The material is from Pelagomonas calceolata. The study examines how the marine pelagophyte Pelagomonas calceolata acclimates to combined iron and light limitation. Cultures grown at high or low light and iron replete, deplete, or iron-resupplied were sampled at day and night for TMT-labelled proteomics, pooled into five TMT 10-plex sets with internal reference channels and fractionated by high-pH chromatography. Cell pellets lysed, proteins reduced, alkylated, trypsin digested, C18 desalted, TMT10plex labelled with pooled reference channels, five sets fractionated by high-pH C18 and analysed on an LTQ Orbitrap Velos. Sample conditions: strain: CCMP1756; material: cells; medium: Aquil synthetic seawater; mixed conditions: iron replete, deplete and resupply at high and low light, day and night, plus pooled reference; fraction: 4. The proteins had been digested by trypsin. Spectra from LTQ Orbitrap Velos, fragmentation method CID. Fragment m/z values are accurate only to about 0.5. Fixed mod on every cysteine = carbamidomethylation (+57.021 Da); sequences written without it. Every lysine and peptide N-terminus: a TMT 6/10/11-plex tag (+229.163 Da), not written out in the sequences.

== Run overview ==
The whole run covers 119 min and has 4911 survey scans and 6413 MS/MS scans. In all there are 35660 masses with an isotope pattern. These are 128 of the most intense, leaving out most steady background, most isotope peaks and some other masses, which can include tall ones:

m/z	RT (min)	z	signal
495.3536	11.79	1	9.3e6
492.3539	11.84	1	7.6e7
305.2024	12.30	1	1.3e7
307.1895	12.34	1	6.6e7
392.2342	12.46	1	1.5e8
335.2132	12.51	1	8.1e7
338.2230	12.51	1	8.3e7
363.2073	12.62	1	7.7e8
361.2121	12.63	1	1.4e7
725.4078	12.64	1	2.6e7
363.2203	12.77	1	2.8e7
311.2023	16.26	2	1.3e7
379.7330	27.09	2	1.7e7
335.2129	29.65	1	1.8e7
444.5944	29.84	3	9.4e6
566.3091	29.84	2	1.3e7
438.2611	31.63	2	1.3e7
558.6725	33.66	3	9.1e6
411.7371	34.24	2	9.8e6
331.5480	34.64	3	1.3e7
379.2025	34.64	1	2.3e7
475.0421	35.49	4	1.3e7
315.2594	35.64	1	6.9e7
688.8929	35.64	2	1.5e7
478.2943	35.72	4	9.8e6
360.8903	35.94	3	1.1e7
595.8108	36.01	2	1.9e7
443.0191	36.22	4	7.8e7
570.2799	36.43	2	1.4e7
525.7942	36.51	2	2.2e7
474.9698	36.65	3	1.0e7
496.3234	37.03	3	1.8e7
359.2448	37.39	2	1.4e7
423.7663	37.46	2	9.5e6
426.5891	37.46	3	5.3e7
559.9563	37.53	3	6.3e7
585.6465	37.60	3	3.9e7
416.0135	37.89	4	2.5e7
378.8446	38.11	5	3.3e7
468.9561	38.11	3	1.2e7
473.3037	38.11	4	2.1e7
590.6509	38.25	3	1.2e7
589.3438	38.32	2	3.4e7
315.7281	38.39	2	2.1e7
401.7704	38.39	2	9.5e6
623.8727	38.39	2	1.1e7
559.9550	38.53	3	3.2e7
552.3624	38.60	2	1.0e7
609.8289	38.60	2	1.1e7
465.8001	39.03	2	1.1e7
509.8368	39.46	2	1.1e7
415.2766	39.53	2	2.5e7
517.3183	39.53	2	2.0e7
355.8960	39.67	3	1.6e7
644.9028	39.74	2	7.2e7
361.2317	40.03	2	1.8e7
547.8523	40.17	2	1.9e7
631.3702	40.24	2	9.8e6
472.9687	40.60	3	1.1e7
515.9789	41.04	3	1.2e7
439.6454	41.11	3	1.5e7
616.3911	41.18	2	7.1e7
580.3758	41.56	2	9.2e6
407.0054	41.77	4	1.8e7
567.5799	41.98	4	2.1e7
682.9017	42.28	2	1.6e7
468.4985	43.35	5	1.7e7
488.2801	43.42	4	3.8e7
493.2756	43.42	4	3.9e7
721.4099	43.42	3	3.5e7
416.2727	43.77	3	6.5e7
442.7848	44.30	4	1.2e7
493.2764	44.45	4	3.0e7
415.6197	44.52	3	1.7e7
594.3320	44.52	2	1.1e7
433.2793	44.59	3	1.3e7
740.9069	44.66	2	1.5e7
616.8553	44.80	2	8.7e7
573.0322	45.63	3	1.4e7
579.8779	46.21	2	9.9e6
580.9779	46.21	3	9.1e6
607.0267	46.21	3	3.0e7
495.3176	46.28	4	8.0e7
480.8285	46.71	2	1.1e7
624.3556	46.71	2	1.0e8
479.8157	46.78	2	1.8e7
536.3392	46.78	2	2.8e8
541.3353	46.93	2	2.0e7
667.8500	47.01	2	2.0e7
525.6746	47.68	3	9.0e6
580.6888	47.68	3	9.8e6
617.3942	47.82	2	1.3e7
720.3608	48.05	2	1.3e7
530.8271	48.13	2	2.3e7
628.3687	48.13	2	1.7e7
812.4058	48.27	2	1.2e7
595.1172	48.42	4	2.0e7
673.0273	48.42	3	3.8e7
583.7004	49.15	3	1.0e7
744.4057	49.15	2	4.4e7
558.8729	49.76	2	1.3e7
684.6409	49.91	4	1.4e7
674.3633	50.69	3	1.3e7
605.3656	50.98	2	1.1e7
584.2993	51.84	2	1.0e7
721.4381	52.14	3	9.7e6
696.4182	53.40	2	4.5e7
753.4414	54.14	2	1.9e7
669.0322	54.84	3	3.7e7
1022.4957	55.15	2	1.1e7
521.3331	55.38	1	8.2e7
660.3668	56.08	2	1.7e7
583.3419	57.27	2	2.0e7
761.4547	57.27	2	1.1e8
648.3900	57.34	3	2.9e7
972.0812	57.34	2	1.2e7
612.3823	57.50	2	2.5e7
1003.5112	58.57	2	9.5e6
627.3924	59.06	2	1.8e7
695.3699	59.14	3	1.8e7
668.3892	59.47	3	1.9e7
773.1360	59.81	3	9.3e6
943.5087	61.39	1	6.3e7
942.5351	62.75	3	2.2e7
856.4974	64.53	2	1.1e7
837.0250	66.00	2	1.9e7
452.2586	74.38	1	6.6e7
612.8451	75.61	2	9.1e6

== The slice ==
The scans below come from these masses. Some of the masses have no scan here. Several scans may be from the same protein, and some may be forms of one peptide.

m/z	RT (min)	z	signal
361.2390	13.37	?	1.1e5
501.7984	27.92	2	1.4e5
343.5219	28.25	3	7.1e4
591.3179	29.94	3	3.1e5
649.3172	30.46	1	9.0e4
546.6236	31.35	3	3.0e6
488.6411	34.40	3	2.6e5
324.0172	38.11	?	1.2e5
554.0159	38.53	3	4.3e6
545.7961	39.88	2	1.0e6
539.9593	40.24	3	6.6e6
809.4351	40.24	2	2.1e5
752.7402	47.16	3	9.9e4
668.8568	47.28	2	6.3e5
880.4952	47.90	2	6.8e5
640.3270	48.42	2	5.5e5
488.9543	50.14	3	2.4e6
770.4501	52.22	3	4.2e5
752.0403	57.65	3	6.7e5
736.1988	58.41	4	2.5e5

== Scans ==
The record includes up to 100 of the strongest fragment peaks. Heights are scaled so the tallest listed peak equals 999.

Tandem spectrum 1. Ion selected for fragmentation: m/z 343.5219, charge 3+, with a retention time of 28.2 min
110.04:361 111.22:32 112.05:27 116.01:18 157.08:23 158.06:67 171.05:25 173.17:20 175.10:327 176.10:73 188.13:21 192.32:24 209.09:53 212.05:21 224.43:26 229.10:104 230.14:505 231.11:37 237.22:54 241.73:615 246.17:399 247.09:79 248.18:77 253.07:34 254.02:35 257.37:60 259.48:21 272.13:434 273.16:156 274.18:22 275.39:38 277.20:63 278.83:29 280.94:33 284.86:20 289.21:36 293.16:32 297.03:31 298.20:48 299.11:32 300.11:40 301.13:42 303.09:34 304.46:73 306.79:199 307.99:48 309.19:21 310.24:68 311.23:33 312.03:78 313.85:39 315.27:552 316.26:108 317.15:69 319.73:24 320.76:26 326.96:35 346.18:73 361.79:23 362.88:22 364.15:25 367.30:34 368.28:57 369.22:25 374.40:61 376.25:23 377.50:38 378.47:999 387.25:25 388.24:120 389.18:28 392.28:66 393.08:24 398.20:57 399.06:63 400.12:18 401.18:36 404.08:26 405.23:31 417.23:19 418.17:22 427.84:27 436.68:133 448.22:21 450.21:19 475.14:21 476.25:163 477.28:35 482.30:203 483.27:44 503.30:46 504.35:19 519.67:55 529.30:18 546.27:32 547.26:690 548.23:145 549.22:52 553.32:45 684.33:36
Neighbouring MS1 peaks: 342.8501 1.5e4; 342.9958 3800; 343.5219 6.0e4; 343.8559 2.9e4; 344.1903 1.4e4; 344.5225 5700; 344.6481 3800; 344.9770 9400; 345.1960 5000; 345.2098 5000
Peptide candidates:
- DMAHVAR (fair)
Protein: phosphoglycerate mutase (2,3-diphosphoglycerate-dependent) (PECAL_2P18580, A0A8J2SC55), if the peptide is right
Ions assigned: {"b3": 547.26, "y4++": 241.73, "y2": 246.17, "H immonium": 110.04, "y1": 175.10, "y4": 482.30, "b2": 476.25, "b3 13C": 548.23, "y2-NH3 or y6+++": 229.10, "y5": 553.32, "y4 13C": 483.27, "b2 13C": 477.28}

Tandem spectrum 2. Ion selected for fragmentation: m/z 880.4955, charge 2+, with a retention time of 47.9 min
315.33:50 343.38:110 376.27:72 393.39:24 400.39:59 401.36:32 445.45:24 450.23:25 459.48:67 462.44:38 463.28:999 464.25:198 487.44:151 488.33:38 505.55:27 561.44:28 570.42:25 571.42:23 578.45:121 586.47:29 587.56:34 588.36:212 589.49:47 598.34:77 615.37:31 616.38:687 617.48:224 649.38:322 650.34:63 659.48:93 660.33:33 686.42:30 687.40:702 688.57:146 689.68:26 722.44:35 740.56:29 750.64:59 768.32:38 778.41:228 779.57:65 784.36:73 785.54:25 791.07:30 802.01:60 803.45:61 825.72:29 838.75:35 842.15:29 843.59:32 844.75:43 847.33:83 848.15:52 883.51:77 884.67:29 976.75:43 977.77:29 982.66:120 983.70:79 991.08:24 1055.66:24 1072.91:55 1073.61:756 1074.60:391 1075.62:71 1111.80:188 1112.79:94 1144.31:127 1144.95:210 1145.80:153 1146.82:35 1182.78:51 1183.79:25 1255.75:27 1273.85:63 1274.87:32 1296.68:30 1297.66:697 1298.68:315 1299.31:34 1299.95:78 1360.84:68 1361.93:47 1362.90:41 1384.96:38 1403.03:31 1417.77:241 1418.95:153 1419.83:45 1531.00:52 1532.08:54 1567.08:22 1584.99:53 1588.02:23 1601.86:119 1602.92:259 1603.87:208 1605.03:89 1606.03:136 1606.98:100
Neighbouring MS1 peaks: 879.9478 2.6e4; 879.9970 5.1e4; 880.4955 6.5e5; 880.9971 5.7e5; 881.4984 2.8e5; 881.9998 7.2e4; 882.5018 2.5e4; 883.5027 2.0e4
Peptide candidates:
- IGSEAPVVEADSK (firm)
Protein: Uncharacterized protein (PCAL00307_LOCUS3241, A0A7S4E3U7)
Ions assigned: {"y2": 463.28, "y8": 1073.61, "b5": 687.40, "b11": 1297.66, "b4": 616.38, "y8 13C": 1074.60, "y4": 649.38, "b11 13C": 1298.68, "y12": 1417.77, "y5": 778.41, "b4 13C": 617.48, "a4": 588.36, "y2 13C": 464.25, "b9": 1111.80, "y12 13C": 1418.95, "b3": 487.44, "b5 13C": 688.57, "y3": 578.45, "b8": 982.66, "b1": 343.38, "b9 13C": 1112.79, "a5": 659.48, "b8 13C": 983.70, "b4-H2O": 598.34, "b7": 883.51, "y1": 376.27, "y11": 1360.84, "y5 13C": 779.57, "y4 13C": 650.34, "y10": 1273.85, "b2": 400.39, "b10": 1182.78, "a1": 315.33, "y11 13C": 1361.93, "b3 13C": 488.33, "y10 13C": 1274.87, "b7 13C": 884.67, "y10-H2O": 1255.75, "b10 13C": 1183.79, "y8-H2O": 1055.66}

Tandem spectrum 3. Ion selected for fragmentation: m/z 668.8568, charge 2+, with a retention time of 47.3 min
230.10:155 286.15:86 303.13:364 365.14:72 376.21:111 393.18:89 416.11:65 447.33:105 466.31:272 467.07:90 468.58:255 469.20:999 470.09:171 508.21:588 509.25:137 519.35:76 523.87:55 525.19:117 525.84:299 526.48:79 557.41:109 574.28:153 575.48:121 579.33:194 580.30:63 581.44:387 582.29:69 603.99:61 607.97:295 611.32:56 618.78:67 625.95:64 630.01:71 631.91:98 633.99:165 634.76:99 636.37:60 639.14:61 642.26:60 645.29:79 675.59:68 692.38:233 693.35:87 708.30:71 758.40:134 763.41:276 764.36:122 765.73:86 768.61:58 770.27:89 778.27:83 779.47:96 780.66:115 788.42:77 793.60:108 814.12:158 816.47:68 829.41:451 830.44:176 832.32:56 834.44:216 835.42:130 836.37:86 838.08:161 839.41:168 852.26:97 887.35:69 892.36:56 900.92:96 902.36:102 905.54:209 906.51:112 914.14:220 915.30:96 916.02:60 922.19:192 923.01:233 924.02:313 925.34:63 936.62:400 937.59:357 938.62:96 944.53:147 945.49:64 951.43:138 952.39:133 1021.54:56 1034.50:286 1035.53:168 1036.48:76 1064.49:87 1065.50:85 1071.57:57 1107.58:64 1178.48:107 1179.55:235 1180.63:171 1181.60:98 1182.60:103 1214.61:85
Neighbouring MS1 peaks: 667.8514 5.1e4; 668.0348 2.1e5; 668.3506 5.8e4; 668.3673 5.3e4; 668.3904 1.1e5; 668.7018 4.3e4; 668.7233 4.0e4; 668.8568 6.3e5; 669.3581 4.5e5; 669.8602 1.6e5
Peptide candidates:
- YDALAAAEQR (firm)
Protein: TNase-like domain-containing protein (PECAL_3P26700, A0A8J2SHG7)
Ions assigned: {"b2": 508.21, "y8": 829.41, "y2": 303.13, "b8": 1034.50, "b5": 763.41, "b4": 692.38, "b6": 834.44, "b7": 905.54, "b3": 579.33, "y8 13C": 830.44, "b8 13C": 1035.53, "y5": 574.28, "y9": 944.53, "b2 13C": 509.25, "y7": 758.40, "b6 13C": 835.42, "b5 13C": 764.36, "b7 13C": 906.51, "b1": 393.18, "b4 13C": 693.35, "y2-NH3": 286.15, "y6": 645.29, "a1": 365.14, "b6-H2O": 816.47, "y9 13C": 945.49, "b3 13C": 580.30}

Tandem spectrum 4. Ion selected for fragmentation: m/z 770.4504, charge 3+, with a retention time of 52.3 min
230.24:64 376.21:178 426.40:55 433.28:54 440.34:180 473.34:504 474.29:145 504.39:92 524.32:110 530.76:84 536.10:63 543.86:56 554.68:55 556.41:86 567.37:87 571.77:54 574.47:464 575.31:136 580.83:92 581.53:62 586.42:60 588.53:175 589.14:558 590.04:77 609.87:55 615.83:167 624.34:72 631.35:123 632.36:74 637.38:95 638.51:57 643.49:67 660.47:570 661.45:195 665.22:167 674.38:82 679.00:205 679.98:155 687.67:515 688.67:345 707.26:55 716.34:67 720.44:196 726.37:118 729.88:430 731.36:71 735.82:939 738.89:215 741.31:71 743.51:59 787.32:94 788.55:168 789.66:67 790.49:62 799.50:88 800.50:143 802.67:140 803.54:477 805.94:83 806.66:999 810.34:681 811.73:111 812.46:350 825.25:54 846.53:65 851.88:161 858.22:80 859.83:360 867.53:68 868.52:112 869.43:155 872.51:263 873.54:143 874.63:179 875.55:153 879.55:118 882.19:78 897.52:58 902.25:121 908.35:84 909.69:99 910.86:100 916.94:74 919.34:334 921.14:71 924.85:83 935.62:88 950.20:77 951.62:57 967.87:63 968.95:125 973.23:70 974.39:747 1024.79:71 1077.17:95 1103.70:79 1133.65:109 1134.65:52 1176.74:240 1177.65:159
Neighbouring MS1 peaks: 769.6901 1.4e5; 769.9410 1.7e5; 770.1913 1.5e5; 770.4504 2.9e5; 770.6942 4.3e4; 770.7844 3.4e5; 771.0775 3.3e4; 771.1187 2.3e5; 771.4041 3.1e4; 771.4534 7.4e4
Peptide candidates:
- KYEPAEPTFTITPK (firm)
Protein: Uncharacterized protein (PCAL00307_LOCUS3241, A0A7S4E3U7)
Ions assigned: {"b6++": 589.14, "y4 or b8++": 687.67, "y2": 473.34, "y3": 574.47, "b12++": 919.34, "b6": 1176.74, "b8-H2O++": 679.00, "b3++": 440.34, "y1 or b2++": 376.21, "y5": 788.55, "b6 13C": 1177.65, "y2 13C": 474.29, "y3 13C": 575.31, "b3": 879.55, "b11++": 868.52, "b5++": 524.32, "y8": 1133.65, "b7++": 637.38, "y6": 935.62, "y8++": 567.37, "y3-H2O": 556.41, "y5 13C": 789.66, "y8 13C": 1134.65}

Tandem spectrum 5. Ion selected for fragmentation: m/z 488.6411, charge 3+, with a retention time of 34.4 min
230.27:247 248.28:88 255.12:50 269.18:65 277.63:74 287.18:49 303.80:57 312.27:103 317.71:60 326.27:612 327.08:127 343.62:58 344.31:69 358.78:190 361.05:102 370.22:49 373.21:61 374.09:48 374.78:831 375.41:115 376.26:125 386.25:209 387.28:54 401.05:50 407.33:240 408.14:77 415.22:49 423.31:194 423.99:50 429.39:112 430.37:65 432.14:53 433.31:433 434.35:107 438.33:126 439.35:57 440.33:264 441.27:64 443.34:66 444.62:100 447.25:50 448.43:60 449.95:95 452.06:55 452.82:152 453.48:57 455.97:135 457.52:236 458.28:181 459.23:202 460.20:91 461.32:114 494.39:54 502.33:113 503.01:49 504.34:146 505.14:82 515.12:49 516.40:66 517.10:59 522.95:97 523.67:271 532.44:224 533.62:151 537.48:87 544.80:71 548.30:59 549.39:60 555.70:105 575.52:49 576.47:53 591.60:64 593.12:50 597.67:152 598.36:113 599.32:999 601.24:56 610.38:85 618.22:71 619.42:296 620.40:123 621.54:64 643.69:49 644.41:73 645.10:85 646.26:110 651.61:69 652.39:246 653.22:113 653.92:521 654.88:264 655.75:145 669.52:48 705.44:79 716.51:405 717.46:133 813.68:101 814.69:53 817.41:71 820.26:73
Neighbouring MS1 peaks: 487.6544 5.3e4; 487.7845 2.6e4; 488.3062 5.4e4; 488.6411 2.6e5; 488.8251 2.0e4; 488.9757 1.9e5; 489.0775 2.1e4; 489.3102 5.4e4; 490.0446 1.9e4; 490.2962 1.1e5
Peptide candidates:
- RAPPPPSVGK (firm)
Protein: Cold-shock domain-containing protein (PECAL_1P06470, A0A8J2SET9)
Ions assigned: {"b5++": 374.78, "b4++": 326.27, "y2": 433.31, "y5": 716.51, "y4": 619.42, "b2-NH3": 440.33, "y6++": 407.33, "y3": 532.44, "b1": 386.25, "b6++": 423.31, "y5++": 358.78, "y8++": 504.34, "y7++": 455.97, "y5 13C": 717.46, "y1": 376.26, "y4 13C": 620.40, "a2": 429.39, "y2 13C": 434.35, "b8++": 516.40, "b2-NH3 13C": 441.27, "b1 13C": 387.28}

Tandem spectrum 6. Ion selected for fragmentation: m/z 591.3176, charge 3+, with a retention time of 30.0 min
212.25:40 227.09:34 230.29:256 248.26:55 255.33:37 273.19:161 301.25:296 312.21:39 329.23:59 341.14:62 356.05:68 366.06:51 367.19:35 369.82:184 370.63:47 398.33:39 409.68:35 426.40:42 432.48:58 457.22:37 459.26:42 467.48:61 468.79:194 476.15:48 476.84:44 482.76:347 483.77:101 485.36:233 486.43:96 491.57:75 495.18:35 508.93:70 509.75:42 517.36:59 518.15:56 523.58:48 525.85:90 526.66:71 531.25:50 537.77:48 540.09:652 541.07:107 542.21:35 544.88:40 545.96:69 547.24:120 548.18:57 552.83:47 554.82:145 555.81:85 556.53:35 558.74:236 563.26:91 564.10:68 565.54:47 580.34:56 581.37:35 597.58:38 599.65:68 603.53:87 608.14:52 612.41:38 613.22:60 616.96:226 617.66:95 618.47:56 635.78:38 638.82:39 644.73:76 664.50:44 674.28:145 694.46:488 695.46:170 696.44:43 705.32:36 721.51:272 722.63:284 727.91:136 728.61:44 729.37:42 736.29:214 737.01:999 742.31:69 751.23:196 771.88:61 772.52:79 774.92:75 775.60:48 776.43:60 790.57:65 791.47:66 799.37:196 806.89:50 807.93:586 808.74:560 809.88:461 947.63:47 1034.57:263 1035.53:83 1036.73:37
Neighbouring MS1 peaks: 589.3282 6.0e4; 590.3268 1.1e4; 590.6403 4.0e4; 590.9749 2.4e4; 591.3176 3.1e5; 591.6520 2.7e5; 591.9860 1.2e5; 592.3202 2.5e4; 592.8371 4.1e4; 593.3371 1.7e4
Peptide candidates:
- APSPRPENPGPNGPR (firm)
Protein: Cold-shock domain-containing protein (PECAL_1P06470, A0A8J2SET9)
Ions assigned: {"b8++": 540.09, "y7": 694.46, "b7++": 482.76, "b1": 301.25, "b12++": 722.63, "b5-NH3": 721.51, "y10": 1034.57, "b3": 485.36, "b10++": 616.96, "y14++": 736.29, "b14++": 799.37, "b13++": 751.23, "b5++": 369.82, "y7 13C": 695.46, "a1": 273.19, "b3 13C": 486.43, "y10 13C": 1035.53, "y3": 329.23, "b2": 398.33, "y3-NH3": 312.21}

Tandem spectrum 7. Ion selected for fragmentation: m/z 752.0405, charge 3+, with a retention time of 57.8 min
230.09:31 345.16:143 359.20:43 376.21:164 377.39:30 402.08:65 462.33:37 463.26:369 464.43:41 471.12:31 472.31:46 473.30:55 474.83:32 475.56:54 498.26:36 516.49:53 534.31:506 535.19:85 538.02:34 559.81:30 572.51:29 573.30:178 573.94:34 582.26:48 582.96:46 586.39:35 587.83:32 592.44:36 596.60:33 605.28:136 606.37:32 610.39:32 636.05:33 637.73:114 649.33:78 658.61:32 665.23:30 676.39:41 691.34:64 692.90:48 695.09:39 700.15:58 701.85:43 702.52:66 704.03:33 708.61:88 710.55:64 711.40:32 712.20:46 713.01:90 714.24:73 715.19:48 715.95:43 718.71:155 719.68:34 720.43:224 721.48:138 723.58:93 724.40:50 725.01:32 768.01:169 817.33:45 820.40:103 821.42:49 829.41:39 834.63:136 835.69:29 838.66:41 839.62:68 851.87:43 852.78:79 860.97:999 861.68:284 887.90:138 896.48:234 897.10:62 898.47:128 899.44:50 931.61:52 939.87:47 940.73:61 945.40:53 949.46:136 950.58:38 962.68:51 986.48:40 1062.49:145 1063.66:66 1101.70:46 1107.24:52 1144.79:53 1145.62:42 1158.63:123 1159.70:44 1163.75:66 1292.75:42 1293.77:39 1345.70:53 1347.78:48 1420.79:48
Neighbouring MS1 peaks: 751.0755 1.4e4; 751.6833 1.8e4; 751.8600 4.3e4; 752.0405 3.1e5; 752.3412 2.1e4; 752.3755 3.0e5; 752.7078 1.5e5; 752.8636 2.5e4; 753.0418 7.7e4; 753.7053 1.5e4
Peptide candidates:
- SCDVEELTEQNWASK (firm)
Protein: Thioredoxin domain-containing protein (PECAL_4P26310, A0A8J2SRH4)
Ions assigned: {"b12++": 860.97, "y3": 534.31, "y2": 463.26, "b13++": 896.48, "y4": 720.43, "b8-H2O++": 573.30, "b11++": 768.01, "y1": 376.21, "b7": 1062.49, "b13-H2O++ or b13-NH3++": 887.90, "b6": 949.46, "y5": 834.63, "b9-H2O++": 637.73, "b5": 820.40, "y3 13C": 535.19, "b7 13C": 1063.66, "b4": 691.34, "b5 13C": 821.42, "b10": 1420.79, "b8++": 582.26, "b14++": 939.87, "y1-NH3": 359.20, "y2 13C": 464.43, "b6 13C": 950.58, "y1 13C": 377.39, "y5 13C": 835.69}

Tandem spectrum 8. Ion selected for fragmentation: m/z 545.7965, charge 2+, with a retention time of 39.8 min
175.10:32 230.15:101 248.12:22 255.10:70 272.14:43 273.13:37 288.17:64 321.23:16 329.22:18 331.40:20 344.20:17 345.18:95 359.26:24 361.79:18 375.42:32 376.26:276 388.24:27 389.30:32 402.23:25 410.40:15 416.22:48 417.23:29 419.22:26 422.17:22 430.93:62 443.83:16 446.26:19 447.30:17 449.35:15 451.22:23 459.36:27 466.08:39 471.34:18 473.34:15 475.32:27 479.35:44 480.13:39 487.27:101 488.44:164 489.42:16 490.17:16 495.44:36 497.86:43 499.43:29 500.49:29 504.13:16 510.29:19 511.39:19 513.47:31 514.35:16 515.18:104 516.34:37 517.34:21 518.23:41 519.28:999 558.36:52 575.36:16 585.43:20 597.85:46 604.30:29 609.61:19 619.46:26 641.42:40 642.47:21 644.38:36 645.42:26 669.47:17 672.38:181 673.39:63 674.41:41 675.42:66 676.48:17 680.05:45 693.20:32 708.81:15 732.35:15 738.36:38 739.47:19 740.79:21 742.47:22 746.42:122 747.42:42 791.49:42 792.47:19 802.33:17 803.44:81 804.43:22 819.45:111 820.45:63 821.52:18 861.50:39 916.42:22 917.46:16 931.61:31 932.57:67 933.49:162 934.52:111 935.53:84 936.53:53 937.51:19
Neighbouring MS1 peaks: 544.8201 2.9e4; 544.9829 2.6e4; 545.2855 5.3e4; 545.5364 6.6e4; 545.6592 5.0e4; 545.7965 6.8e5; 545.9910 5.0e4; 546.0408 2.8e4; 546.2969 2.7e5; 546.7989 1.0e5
Peptide candidates:
- DAAANFPR (good)
Protein: Thioredoxin domain-containing protein (PECAL_4P26310, A0A8J2SRH4)
Ions assigned: {"b5": 672.38, "y7": 746.42, "b6": 819.45, "b3": 487.27, "b1": 345.18, "y6": 675.42, "b5 13C": 673.39, "b6 13C": 820.45, "b4": 558.36, "b2": 416.22, "y2": 272.14, "y7 13C": 747.42, "a6": 791.49, "a5": 644.38, "y1": 175.10, "y5": 604.30, "a2": 388.24, "a3": 459.36, "y3": 419.22, "y3-NH3": 402.23, "b7": 916.42, "y6 13C": 676.48, "b7 13C": 917.46}

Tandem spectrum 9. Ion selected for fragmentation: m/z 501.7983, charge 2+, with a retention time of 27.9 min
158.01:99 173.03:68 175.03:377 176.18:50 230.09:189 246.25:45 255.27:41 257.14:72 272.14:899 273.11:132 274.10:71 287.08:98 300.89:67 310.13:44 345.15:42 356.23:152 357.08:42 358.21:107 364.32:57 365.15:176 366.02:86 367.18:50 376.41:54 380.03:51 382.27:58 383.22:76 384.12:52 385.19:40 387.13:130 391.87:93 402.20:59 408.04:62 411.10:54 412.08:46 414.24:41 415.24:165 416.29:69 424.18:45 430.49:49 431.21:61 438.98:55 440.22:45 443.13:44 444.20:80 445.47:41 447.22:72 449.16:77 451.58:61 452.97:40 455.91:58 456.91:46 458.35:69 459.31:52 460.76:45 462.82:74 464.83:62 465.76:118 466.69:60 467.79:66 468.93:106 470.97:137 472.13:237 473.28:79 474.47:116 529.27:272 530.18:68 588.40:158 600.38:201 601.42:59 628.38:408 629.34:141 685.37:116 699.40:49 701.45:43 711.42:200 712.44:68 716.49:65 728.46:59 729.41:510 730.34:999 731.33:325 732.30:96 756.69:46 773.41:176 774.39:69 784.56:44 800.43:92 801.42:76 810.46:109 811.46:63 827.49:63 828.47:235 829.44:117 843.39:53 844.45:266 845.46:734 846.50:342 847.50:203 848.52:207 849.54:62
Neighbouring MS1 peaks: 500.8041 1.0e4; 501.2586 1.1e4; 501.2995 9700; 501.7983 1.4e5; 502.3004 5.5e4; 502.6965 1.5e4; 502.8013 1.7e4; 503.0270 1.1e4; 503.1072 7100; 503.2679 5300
Peptide candidates:
- GQGGVTVR (firm)
Protein: RRM domain-containing protein (PECAL_4P23340, A0A8J2SUI0)
Ions assigned: {"b6": 729.41, "b5": 628.38, "y1": 175.03, "b4": 529.27, "b3": 472.13, "b7": 828.47, "a5": 600.38, "b6-H2O": 711.42, "b2": 415.24, "y6": 588.40, "b5 13C": 629.34, "b7 13C": 829.44, "b7-H2O": 810.46, "y3-NH3": 358.21, "b1": 287.08, "a7": 800.43, "a3": 444.20, "b3 13C": 473.28, "b4 13C": 530.18, "y7": 716.49, "y7-NH3": 699.40}

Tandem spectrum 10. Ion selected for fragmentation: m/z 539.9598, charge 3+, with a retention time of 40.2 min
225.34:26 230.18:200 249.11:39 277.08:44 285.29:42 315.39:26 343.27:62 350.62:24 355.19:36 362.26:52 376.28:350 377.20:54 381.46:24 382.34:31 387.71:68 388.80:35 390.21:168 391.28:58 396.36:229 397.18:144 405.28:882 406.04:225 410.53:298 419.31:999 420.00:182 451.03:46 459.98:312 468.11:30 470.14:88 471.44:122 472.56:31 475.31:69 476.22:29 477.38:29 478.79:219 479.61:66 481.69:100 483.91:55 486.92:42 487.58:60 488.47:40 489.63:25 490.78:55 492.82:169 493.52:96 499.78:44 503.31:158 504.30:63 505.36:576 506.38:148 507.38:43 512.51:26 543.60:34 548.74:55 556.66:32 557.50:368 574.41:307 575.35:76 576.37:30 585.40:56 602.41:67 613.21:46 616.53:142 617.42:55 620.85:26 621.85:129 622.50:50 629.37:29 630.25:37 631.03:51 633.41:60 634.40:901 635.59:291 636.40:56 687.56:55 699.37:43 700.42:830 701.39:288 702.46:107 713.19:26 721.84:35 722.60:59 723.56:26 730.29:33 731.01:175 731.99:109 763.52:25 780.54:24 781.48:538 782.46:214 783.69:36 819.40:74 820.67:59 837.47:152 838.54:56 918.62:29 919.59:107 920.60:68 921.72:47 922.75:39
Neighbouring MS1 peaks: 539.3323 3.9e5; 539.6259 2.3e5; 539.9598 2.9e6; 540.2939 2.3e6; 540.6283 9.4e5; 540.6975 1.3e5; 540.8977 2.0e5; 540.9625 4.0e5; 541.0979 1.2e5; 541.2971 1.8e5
Peptide candidates:
- IQNDHFEEK (firm)
Protein: Uncharacterized protein (PCAL00307_LOCUS13453, A0A7S3ZYG8)
Ions assigned: {"b5++": 419.31, "y3": 634.40, "b4": 700.42, "y2": 505.36, "y4": 781.48, "b7++": 557.50, "y1": 376.28, "y5++": 459.98, "y7++": 574.41, "y3 13C": 635.59, "b4 13C": 701.39, "y4 13C": 782.46, "b6++": 492.82, "b5": 837.47, "y2 13C": 506.38, "b8++": 621.85, "b2": 471.44, "b1": 343.27, "b5 13C": 838.54, "b3": 585.40, "y1 13C": 377.20, "b2 13C": 472.56}

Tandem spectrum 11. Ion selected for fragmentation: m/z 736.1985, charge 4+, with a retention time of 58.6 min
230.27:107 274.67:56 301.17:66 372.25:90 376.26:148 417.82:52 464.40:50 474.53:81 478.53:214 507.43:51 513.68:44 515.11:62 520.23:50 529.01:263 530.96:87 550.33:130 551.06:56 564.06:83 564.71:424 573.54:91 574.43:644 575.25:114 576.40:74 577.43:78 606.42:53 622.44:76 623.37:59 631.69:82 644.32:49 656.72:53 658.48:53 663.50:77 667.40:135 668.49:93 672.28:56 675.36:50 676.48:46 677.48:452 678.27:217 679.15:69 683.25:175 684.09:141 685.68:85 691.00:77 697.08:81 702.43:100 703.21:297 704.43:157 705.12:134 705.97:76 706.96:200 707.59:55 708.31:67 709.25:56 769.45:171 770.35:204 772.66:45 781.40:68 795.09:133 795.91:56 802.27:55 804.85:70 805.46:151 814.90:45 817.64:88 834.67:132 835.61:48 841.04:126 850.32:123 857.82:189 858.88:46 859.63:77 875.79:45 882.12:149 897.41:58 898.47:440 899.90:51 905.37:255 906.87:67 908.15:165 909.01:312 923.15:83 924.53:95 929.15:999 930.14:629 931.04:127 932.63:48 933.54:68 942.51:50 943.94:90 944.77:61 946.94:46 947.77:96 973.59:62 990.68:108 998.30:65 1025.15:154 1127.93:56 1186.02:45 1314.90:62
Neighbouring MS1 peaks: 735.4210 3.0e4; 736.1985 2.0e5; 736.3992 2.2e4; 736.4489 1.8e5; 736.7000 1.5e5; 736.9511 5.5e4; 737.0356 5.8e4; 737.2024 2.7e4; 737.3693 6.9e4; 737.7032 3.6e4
Peptide candidates:
- AAPKETAPEIAAADSLLTKK (firm)
Protein: Uncharacterized protein (PCAL00307_LOCUS3241, A0A7S4E3U7)
Ions assigned: {"y6++": 574.43, "b9++": 677.48, "b14++": 898.47, "b7++": 564.71, "y9++": 703.21, "b6++": 529.01, "b5++": 478.53, "y18+++": 857.82, "b11++": 769.45, "y13++": 908.15, "b12++": 805.46, "y1": 376.26, "y8++": 667.40, "y11++": 795.09, "y3": 834.67, "y4": 947.77, "y12+++": 573.54, "y14++": 943.94, "b2": 372.25, "y3-NH3": 817.64, "y4++": 474.53, "y12++": 859.63, "b1": 301.17, "b16++": 998.30, "y3 13C": 835.61}

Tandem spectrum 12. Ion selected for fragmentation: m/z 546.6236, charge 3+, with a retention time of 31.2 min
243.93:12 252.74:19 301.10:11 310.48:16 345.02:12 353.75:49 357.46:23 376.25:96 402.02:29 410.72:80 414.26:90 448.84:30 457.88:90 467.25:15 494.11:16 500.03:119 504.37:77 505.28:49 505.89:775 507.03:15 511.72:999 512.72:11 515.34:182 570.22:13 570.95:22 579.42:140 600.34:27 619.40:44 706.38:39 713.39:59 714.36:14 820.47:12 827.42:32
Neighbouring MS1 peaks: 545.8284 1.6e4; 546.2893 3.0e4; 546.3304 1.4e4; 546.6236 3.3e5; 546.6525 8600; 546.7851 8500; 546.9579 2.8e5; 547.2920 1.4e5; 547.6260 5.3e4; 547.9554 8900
Peptide candidates: unknown

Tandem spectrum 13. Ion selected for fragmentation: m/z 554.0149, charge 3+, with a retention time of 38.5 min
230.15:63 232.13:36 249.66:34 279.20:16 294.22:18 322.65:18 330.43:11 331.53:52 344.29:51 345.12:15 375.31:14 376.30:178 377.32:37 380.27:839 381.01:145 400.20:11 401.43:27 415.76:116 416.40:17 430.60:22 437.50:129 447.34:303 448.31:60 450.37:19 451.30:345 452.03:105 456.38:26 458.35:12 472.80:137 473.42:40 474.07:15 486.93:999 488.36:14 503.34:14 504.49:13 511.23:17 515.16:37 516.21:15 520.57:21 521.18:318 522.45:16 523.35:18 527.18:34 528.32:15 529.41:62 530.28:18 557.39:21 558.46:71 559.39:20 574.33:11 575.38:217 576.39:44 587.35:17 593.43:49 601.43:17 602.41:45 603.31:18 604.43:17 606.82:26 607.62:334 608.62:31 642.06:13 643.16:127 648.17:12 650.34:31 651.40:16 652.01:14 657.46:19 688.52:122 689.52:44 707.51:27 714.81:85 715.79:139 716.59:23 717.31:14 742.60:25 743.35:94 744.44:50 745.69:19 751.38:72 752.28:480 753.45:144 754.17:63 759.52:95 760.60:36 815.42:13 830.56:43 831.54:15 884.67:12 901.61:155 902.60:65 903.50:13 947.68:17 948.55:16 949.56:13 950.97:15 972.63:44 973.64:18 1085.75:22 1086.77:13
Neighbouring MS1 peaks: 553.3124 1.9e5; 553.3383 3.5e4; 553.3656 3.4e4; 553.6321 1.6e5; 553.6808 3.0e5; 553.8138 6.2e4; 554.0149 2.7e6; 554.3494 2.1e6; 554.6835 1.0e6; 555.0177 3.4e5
Peptide candidates:
- KGDAAALQAK (firm)
Protein: PCI domain-containing protein (PECAL_6P16550, A0A8J2SY68)
Ions assigned: {"b6++": 486.93, "y5++ or b3++": 380.27, "y7++ or b5++": 451.30, "b8++": 607.62, "y2": 447.34, "y3": 575.38, "y1": 376.30, "y7 or b5": 901.61, "b9++": 643.16, "y4": 688.52, "y6++ or b4++": 415.76, "b3 or y5": 759.52, "y3-NH3": 558.46, "y2 13C": 448.31, "y3 13C": 576.39, "y4 13C": 689.52, "b6": 972.63, "y1 13C": 377.32, "b7": 1085.75, "y3-H2O": 557.39, "b6 13C": 973.64, "b7 13C": 1086.77}

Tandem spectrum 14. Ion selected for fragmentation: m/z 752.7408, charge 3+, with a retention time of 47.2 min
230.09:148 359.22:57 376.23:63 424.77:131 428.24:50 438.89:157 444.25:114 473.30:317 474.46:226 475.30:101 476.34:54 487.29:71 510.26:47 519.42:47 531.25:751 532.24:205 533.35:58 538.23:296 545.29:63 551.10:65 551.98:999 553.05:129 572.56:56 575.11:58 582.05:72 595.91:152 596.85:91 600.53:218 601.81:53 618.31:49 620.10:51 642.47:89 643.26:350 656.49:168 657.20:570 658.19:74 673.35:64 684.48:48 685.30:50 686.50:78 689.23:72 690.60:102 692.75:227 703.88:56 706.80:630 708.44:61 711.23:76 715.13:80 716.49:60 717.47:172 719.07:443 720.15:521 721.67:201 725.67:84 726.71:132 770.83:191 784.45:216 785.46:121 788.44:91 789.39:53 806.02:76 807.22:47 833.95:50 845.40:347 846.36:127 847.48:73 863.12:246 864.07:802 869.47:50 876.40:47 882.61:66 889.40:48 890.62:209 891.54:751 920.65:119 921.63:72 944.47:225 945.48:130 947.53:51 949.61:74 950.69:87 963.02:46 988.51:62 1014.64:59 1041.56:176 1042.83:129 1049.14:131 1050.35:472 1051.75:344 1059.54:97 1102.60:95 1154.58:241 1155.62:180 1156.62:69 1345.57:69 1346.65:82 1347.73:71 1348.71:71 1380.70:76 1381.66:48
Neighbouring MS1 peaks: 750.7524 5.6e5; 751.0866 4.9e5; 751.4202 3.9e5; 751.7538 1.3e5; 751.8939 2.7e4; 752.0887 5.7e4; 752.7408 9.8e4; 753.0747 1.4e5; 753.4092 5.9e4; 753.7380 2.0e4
Peptide candidates:
- ECKPEPLVGAADGGLER (firm)
Protein: Uncharacterized protein (PECAL_3P22690, A0A8J2WKZ9)
Ions assigned: {"b5++": 551.98, "y5": 531.25, "b8++": 706.80, "b7++": 657.20, "y9": 845.40, "y12": 1154.58, "y10": 944.47, "b6++": 600.53, "y5 13C": 532.24, "b10++": 770.83, "y12 13C": 1155.62, "b16++": 1041.56, "y7": 717.47, "b3++": 438.89, "y10 13C": 945.48, "y9 13C": 846.36, "b14++": 920.65, "b5": 1102.60, "y8": 788.44, "y13++": 642.47, "b11++": 806.02, "y14": 1380.70, "y16++": 949.61, "b4++": 487.29, "b1": 359.22, "y8 13C": 789.39, "y15++": 869.47, "y14 13C": 1381.66, "b3": 876.40}

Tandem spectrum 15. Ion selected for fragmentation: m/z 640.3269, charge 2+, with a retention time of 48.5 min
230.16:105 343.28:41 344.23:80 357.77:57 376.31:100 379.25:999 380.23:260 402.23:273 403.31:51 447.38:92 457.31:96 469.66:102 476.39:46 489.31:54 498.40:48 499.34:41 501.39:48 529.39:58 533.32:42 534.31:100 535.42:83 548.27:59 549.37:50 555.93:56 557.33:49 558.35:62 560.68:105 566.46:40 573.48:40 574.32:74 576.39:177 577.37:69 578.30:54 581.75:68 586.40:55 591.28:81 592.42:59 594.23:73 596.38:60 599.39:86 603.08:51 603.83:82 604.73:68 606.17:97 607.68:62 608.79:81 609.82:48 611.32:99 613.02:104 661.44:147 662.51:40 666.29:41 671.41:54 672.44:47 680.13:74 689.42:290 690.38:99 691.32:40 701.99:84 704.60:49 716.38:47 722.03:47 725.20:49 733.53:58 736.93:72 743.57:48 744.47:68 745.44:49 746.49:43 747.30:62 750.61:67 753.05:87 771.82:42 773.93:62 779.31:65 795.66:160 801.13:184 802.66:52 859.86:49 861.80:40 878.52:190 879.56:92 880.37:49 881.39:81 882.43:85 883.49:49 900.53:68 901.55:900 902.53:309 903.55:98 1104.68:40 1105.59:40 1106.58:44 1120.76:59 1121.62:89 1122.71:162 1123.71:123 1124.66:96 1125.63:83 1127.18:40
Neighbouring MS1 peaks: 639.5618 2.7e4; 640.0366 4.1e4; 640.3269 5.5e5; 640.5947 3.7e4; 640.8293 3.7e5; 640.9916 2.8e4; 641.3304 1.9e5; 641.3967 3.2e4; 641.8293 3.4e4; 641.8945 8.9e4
Peptide candidates:
- GDSSLPDFGR (firm)
Protein: Uncharacterized protein (PCAL00307_LOCUS3241, A0A7S4E3U7)
Ions assigned: {"y3": 379.25, "b7": 901.55, "b7 13C": 902.53, "b5": 689.42, "b2": 402.23, "y3 13C": 380.23, "y8": 878.52, "b4": 576.39, "a5": 661.44, "b5 13C": 690.38, "y8 13C": 879.56, "y5": 591.28, "y5-NH3": 574.32, "b4 13C": 577.37, "b4-H2O": 558.35, "a4": 548.27, "b3": 489.31, "b5-H2O": 671.41, "b2 13C": 403.31, "b9": 1105.59}

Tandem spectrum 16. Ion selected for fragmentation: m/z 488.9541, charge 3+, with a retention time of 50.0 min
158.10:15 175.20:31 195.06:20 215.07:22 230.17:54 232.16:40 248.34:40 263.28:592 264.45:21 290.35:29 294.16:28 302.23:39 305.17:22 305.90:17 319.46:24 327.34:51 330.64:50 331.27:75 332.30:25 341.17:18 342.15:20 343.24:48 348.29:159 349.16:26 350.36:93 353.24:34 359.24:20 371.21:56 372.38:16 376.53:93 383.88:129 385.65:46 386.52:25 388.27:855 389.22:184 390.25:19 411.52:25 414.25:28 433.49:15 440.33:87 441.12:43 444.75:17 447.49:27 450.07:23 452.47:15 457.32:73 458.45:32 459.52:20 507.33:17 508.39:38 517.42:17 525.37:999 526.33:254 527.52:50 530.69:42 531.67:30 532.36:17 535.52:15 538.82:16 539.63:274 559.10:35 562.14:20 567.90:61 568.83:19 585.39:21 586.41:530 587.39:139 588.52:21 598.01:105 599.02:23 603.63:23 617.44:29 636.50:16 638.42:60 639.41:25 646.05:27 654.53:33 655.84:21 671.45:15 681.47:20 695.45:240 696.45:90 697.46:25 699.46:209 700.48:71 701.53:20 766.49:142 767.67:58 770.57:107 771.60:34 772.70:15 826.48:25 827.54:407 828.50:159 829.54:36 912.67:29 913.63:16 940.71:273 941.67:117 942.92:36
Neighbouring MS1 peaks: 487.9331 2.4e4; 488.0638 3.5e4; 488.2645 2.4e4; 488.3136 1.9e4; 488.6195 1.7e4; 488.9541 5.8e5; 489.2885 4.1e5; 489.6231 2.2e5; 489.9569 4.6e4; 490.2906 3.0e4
Peptide candidates:
- LNELAGIHGVGR (firm)
Protein: argininosuccinate synthase (PECAL_5P06610, A0A8J2X5I8)
Ions assigned: {"y5": 525.37, "y4": 388.27, "y5++": 263.28, "b3": 586.41, "b6": 827.54, "b8++": 539.63, "b7": 940.71, "y5 13C": 526.33, "y7": 695.45, "b4": 699.46, "y4 13C": 389.22, "y7++": 348.29, "b6 13C": 828.50, "y8": 766.49, "b3 13C": 587.39, "y8++": 383.88, "b7 13C": 941.67, "b5": 770.57, "b4++": 350.36, "y7 13C": 696.45, "y9++ or b2-NH3": 440.33, "y3": 331.27, "b2": 457.32, "b4 13C": 700.48, "b9++": 567.90, "y6": 638.42, "y8 13C": 767.67, "y4-NH3": 371.21, "b1": 343.24, "y2": 232.16, "b5 13C": 771.60, "y1": 175.20, "b10++": 617.44, "y6 13C": 639.41, "y4-NH3 13C": 372.38}

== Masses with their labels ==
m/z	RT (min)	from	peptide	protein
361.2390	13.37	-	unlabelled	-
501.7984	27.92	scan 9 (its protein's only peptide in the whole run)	GQGGVTVR	RRM domain-containing protein (A0A8J2SUI0) (rests on one peptide)
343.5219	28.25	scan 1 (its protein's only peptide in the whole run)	DMAHVAR (uncertain)	phosphoglycerate mutase (2,3-diphosphoglycerate-dependent) (A0A8J2SC55), if the peptide is right (rests on one peptide)
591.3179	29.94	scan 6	APSPRPENPGPNGPR	Cold-shock domain-containing protein (A0A8J2SET9)
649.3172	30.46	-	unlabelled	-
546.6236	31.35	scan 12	unlabelled	-
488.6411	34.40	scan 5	RAPPPPSVGK	Cold-shock domain-containing protein (A0A8J2SET9)
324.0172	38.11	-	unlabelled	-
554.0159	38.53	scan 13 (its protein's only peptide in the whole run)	KGDAAALQAK	PCI domain-containing protein (A0A8J2SY68) (rests on one peptide)
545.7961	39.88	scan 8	DAAANFPR	Thioredoxin domain-containing protein (A0A8J2SRH4)
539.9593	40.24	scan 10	IQNDHFEEK	Uncharacterized protein (A0A7S3ZYG8)
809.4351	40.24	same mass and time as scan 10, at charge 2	IQNDHFEEK	Uncharacterized protein (A0A7S3ZYG8)
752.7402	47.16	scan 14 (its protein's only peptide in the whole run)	ECKPEPLVGAADGGLER	Uncharacterized protein (A0A8J2WKZ9) (rests on one peptide)
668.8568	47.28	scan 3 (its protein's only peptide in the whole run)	YDALAAAEQR	TNase-like domain-containing protein (A0A8J2SHG7) (rests on one peptide)
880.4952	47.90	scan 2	IGSEAPVVEADSK	Uncharacterized protein (A0A7S4E3U7)
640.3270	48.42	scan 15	GDSSLPDFGR	Uncharacterized protein (A0A7S4E3U7)
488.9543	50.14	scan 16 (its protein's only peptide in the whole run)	LNELAGIHGVGR	argininosuccinate synthase (A0A8J2X5I8) (rests on one peptide)
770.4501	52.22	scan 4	KYEPAEPTFTITPK	Uncharacterized protein (A0A7S4E3U7)
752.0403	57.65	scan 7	SCDVEELTEQNWASK	Thioredoxin domain-containing protein (A0A8J2SRH4)
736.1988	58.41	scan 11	AAPKETAPEIAAADSLLTKK	Uncharacterized protein (A0A7S4E3U7)

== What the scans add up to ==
- Scans 2, 4, 11 and 15: 4 peptides of Uncharacterized protein (PCAL00307_LOCUS3241, A0A7S4E3U7). These scans cover residues 119-148, 163-175 and 202-215 of its 282 residues.
- Scans 5 and 6: 2 peptides of Cold-shock domain-containing protein (PECAL_1P06470, A0A8J2SET9). These scans cover residues 23-37 and 254-263 of its 424 residues.
- Scans 7 and 8: 2 peptides of Thioredoxin domain-containing protein (PECAL_4P26310, A0A8J2SRH4). These scans cover residues 28-42 and 316-323 of its 487 residues.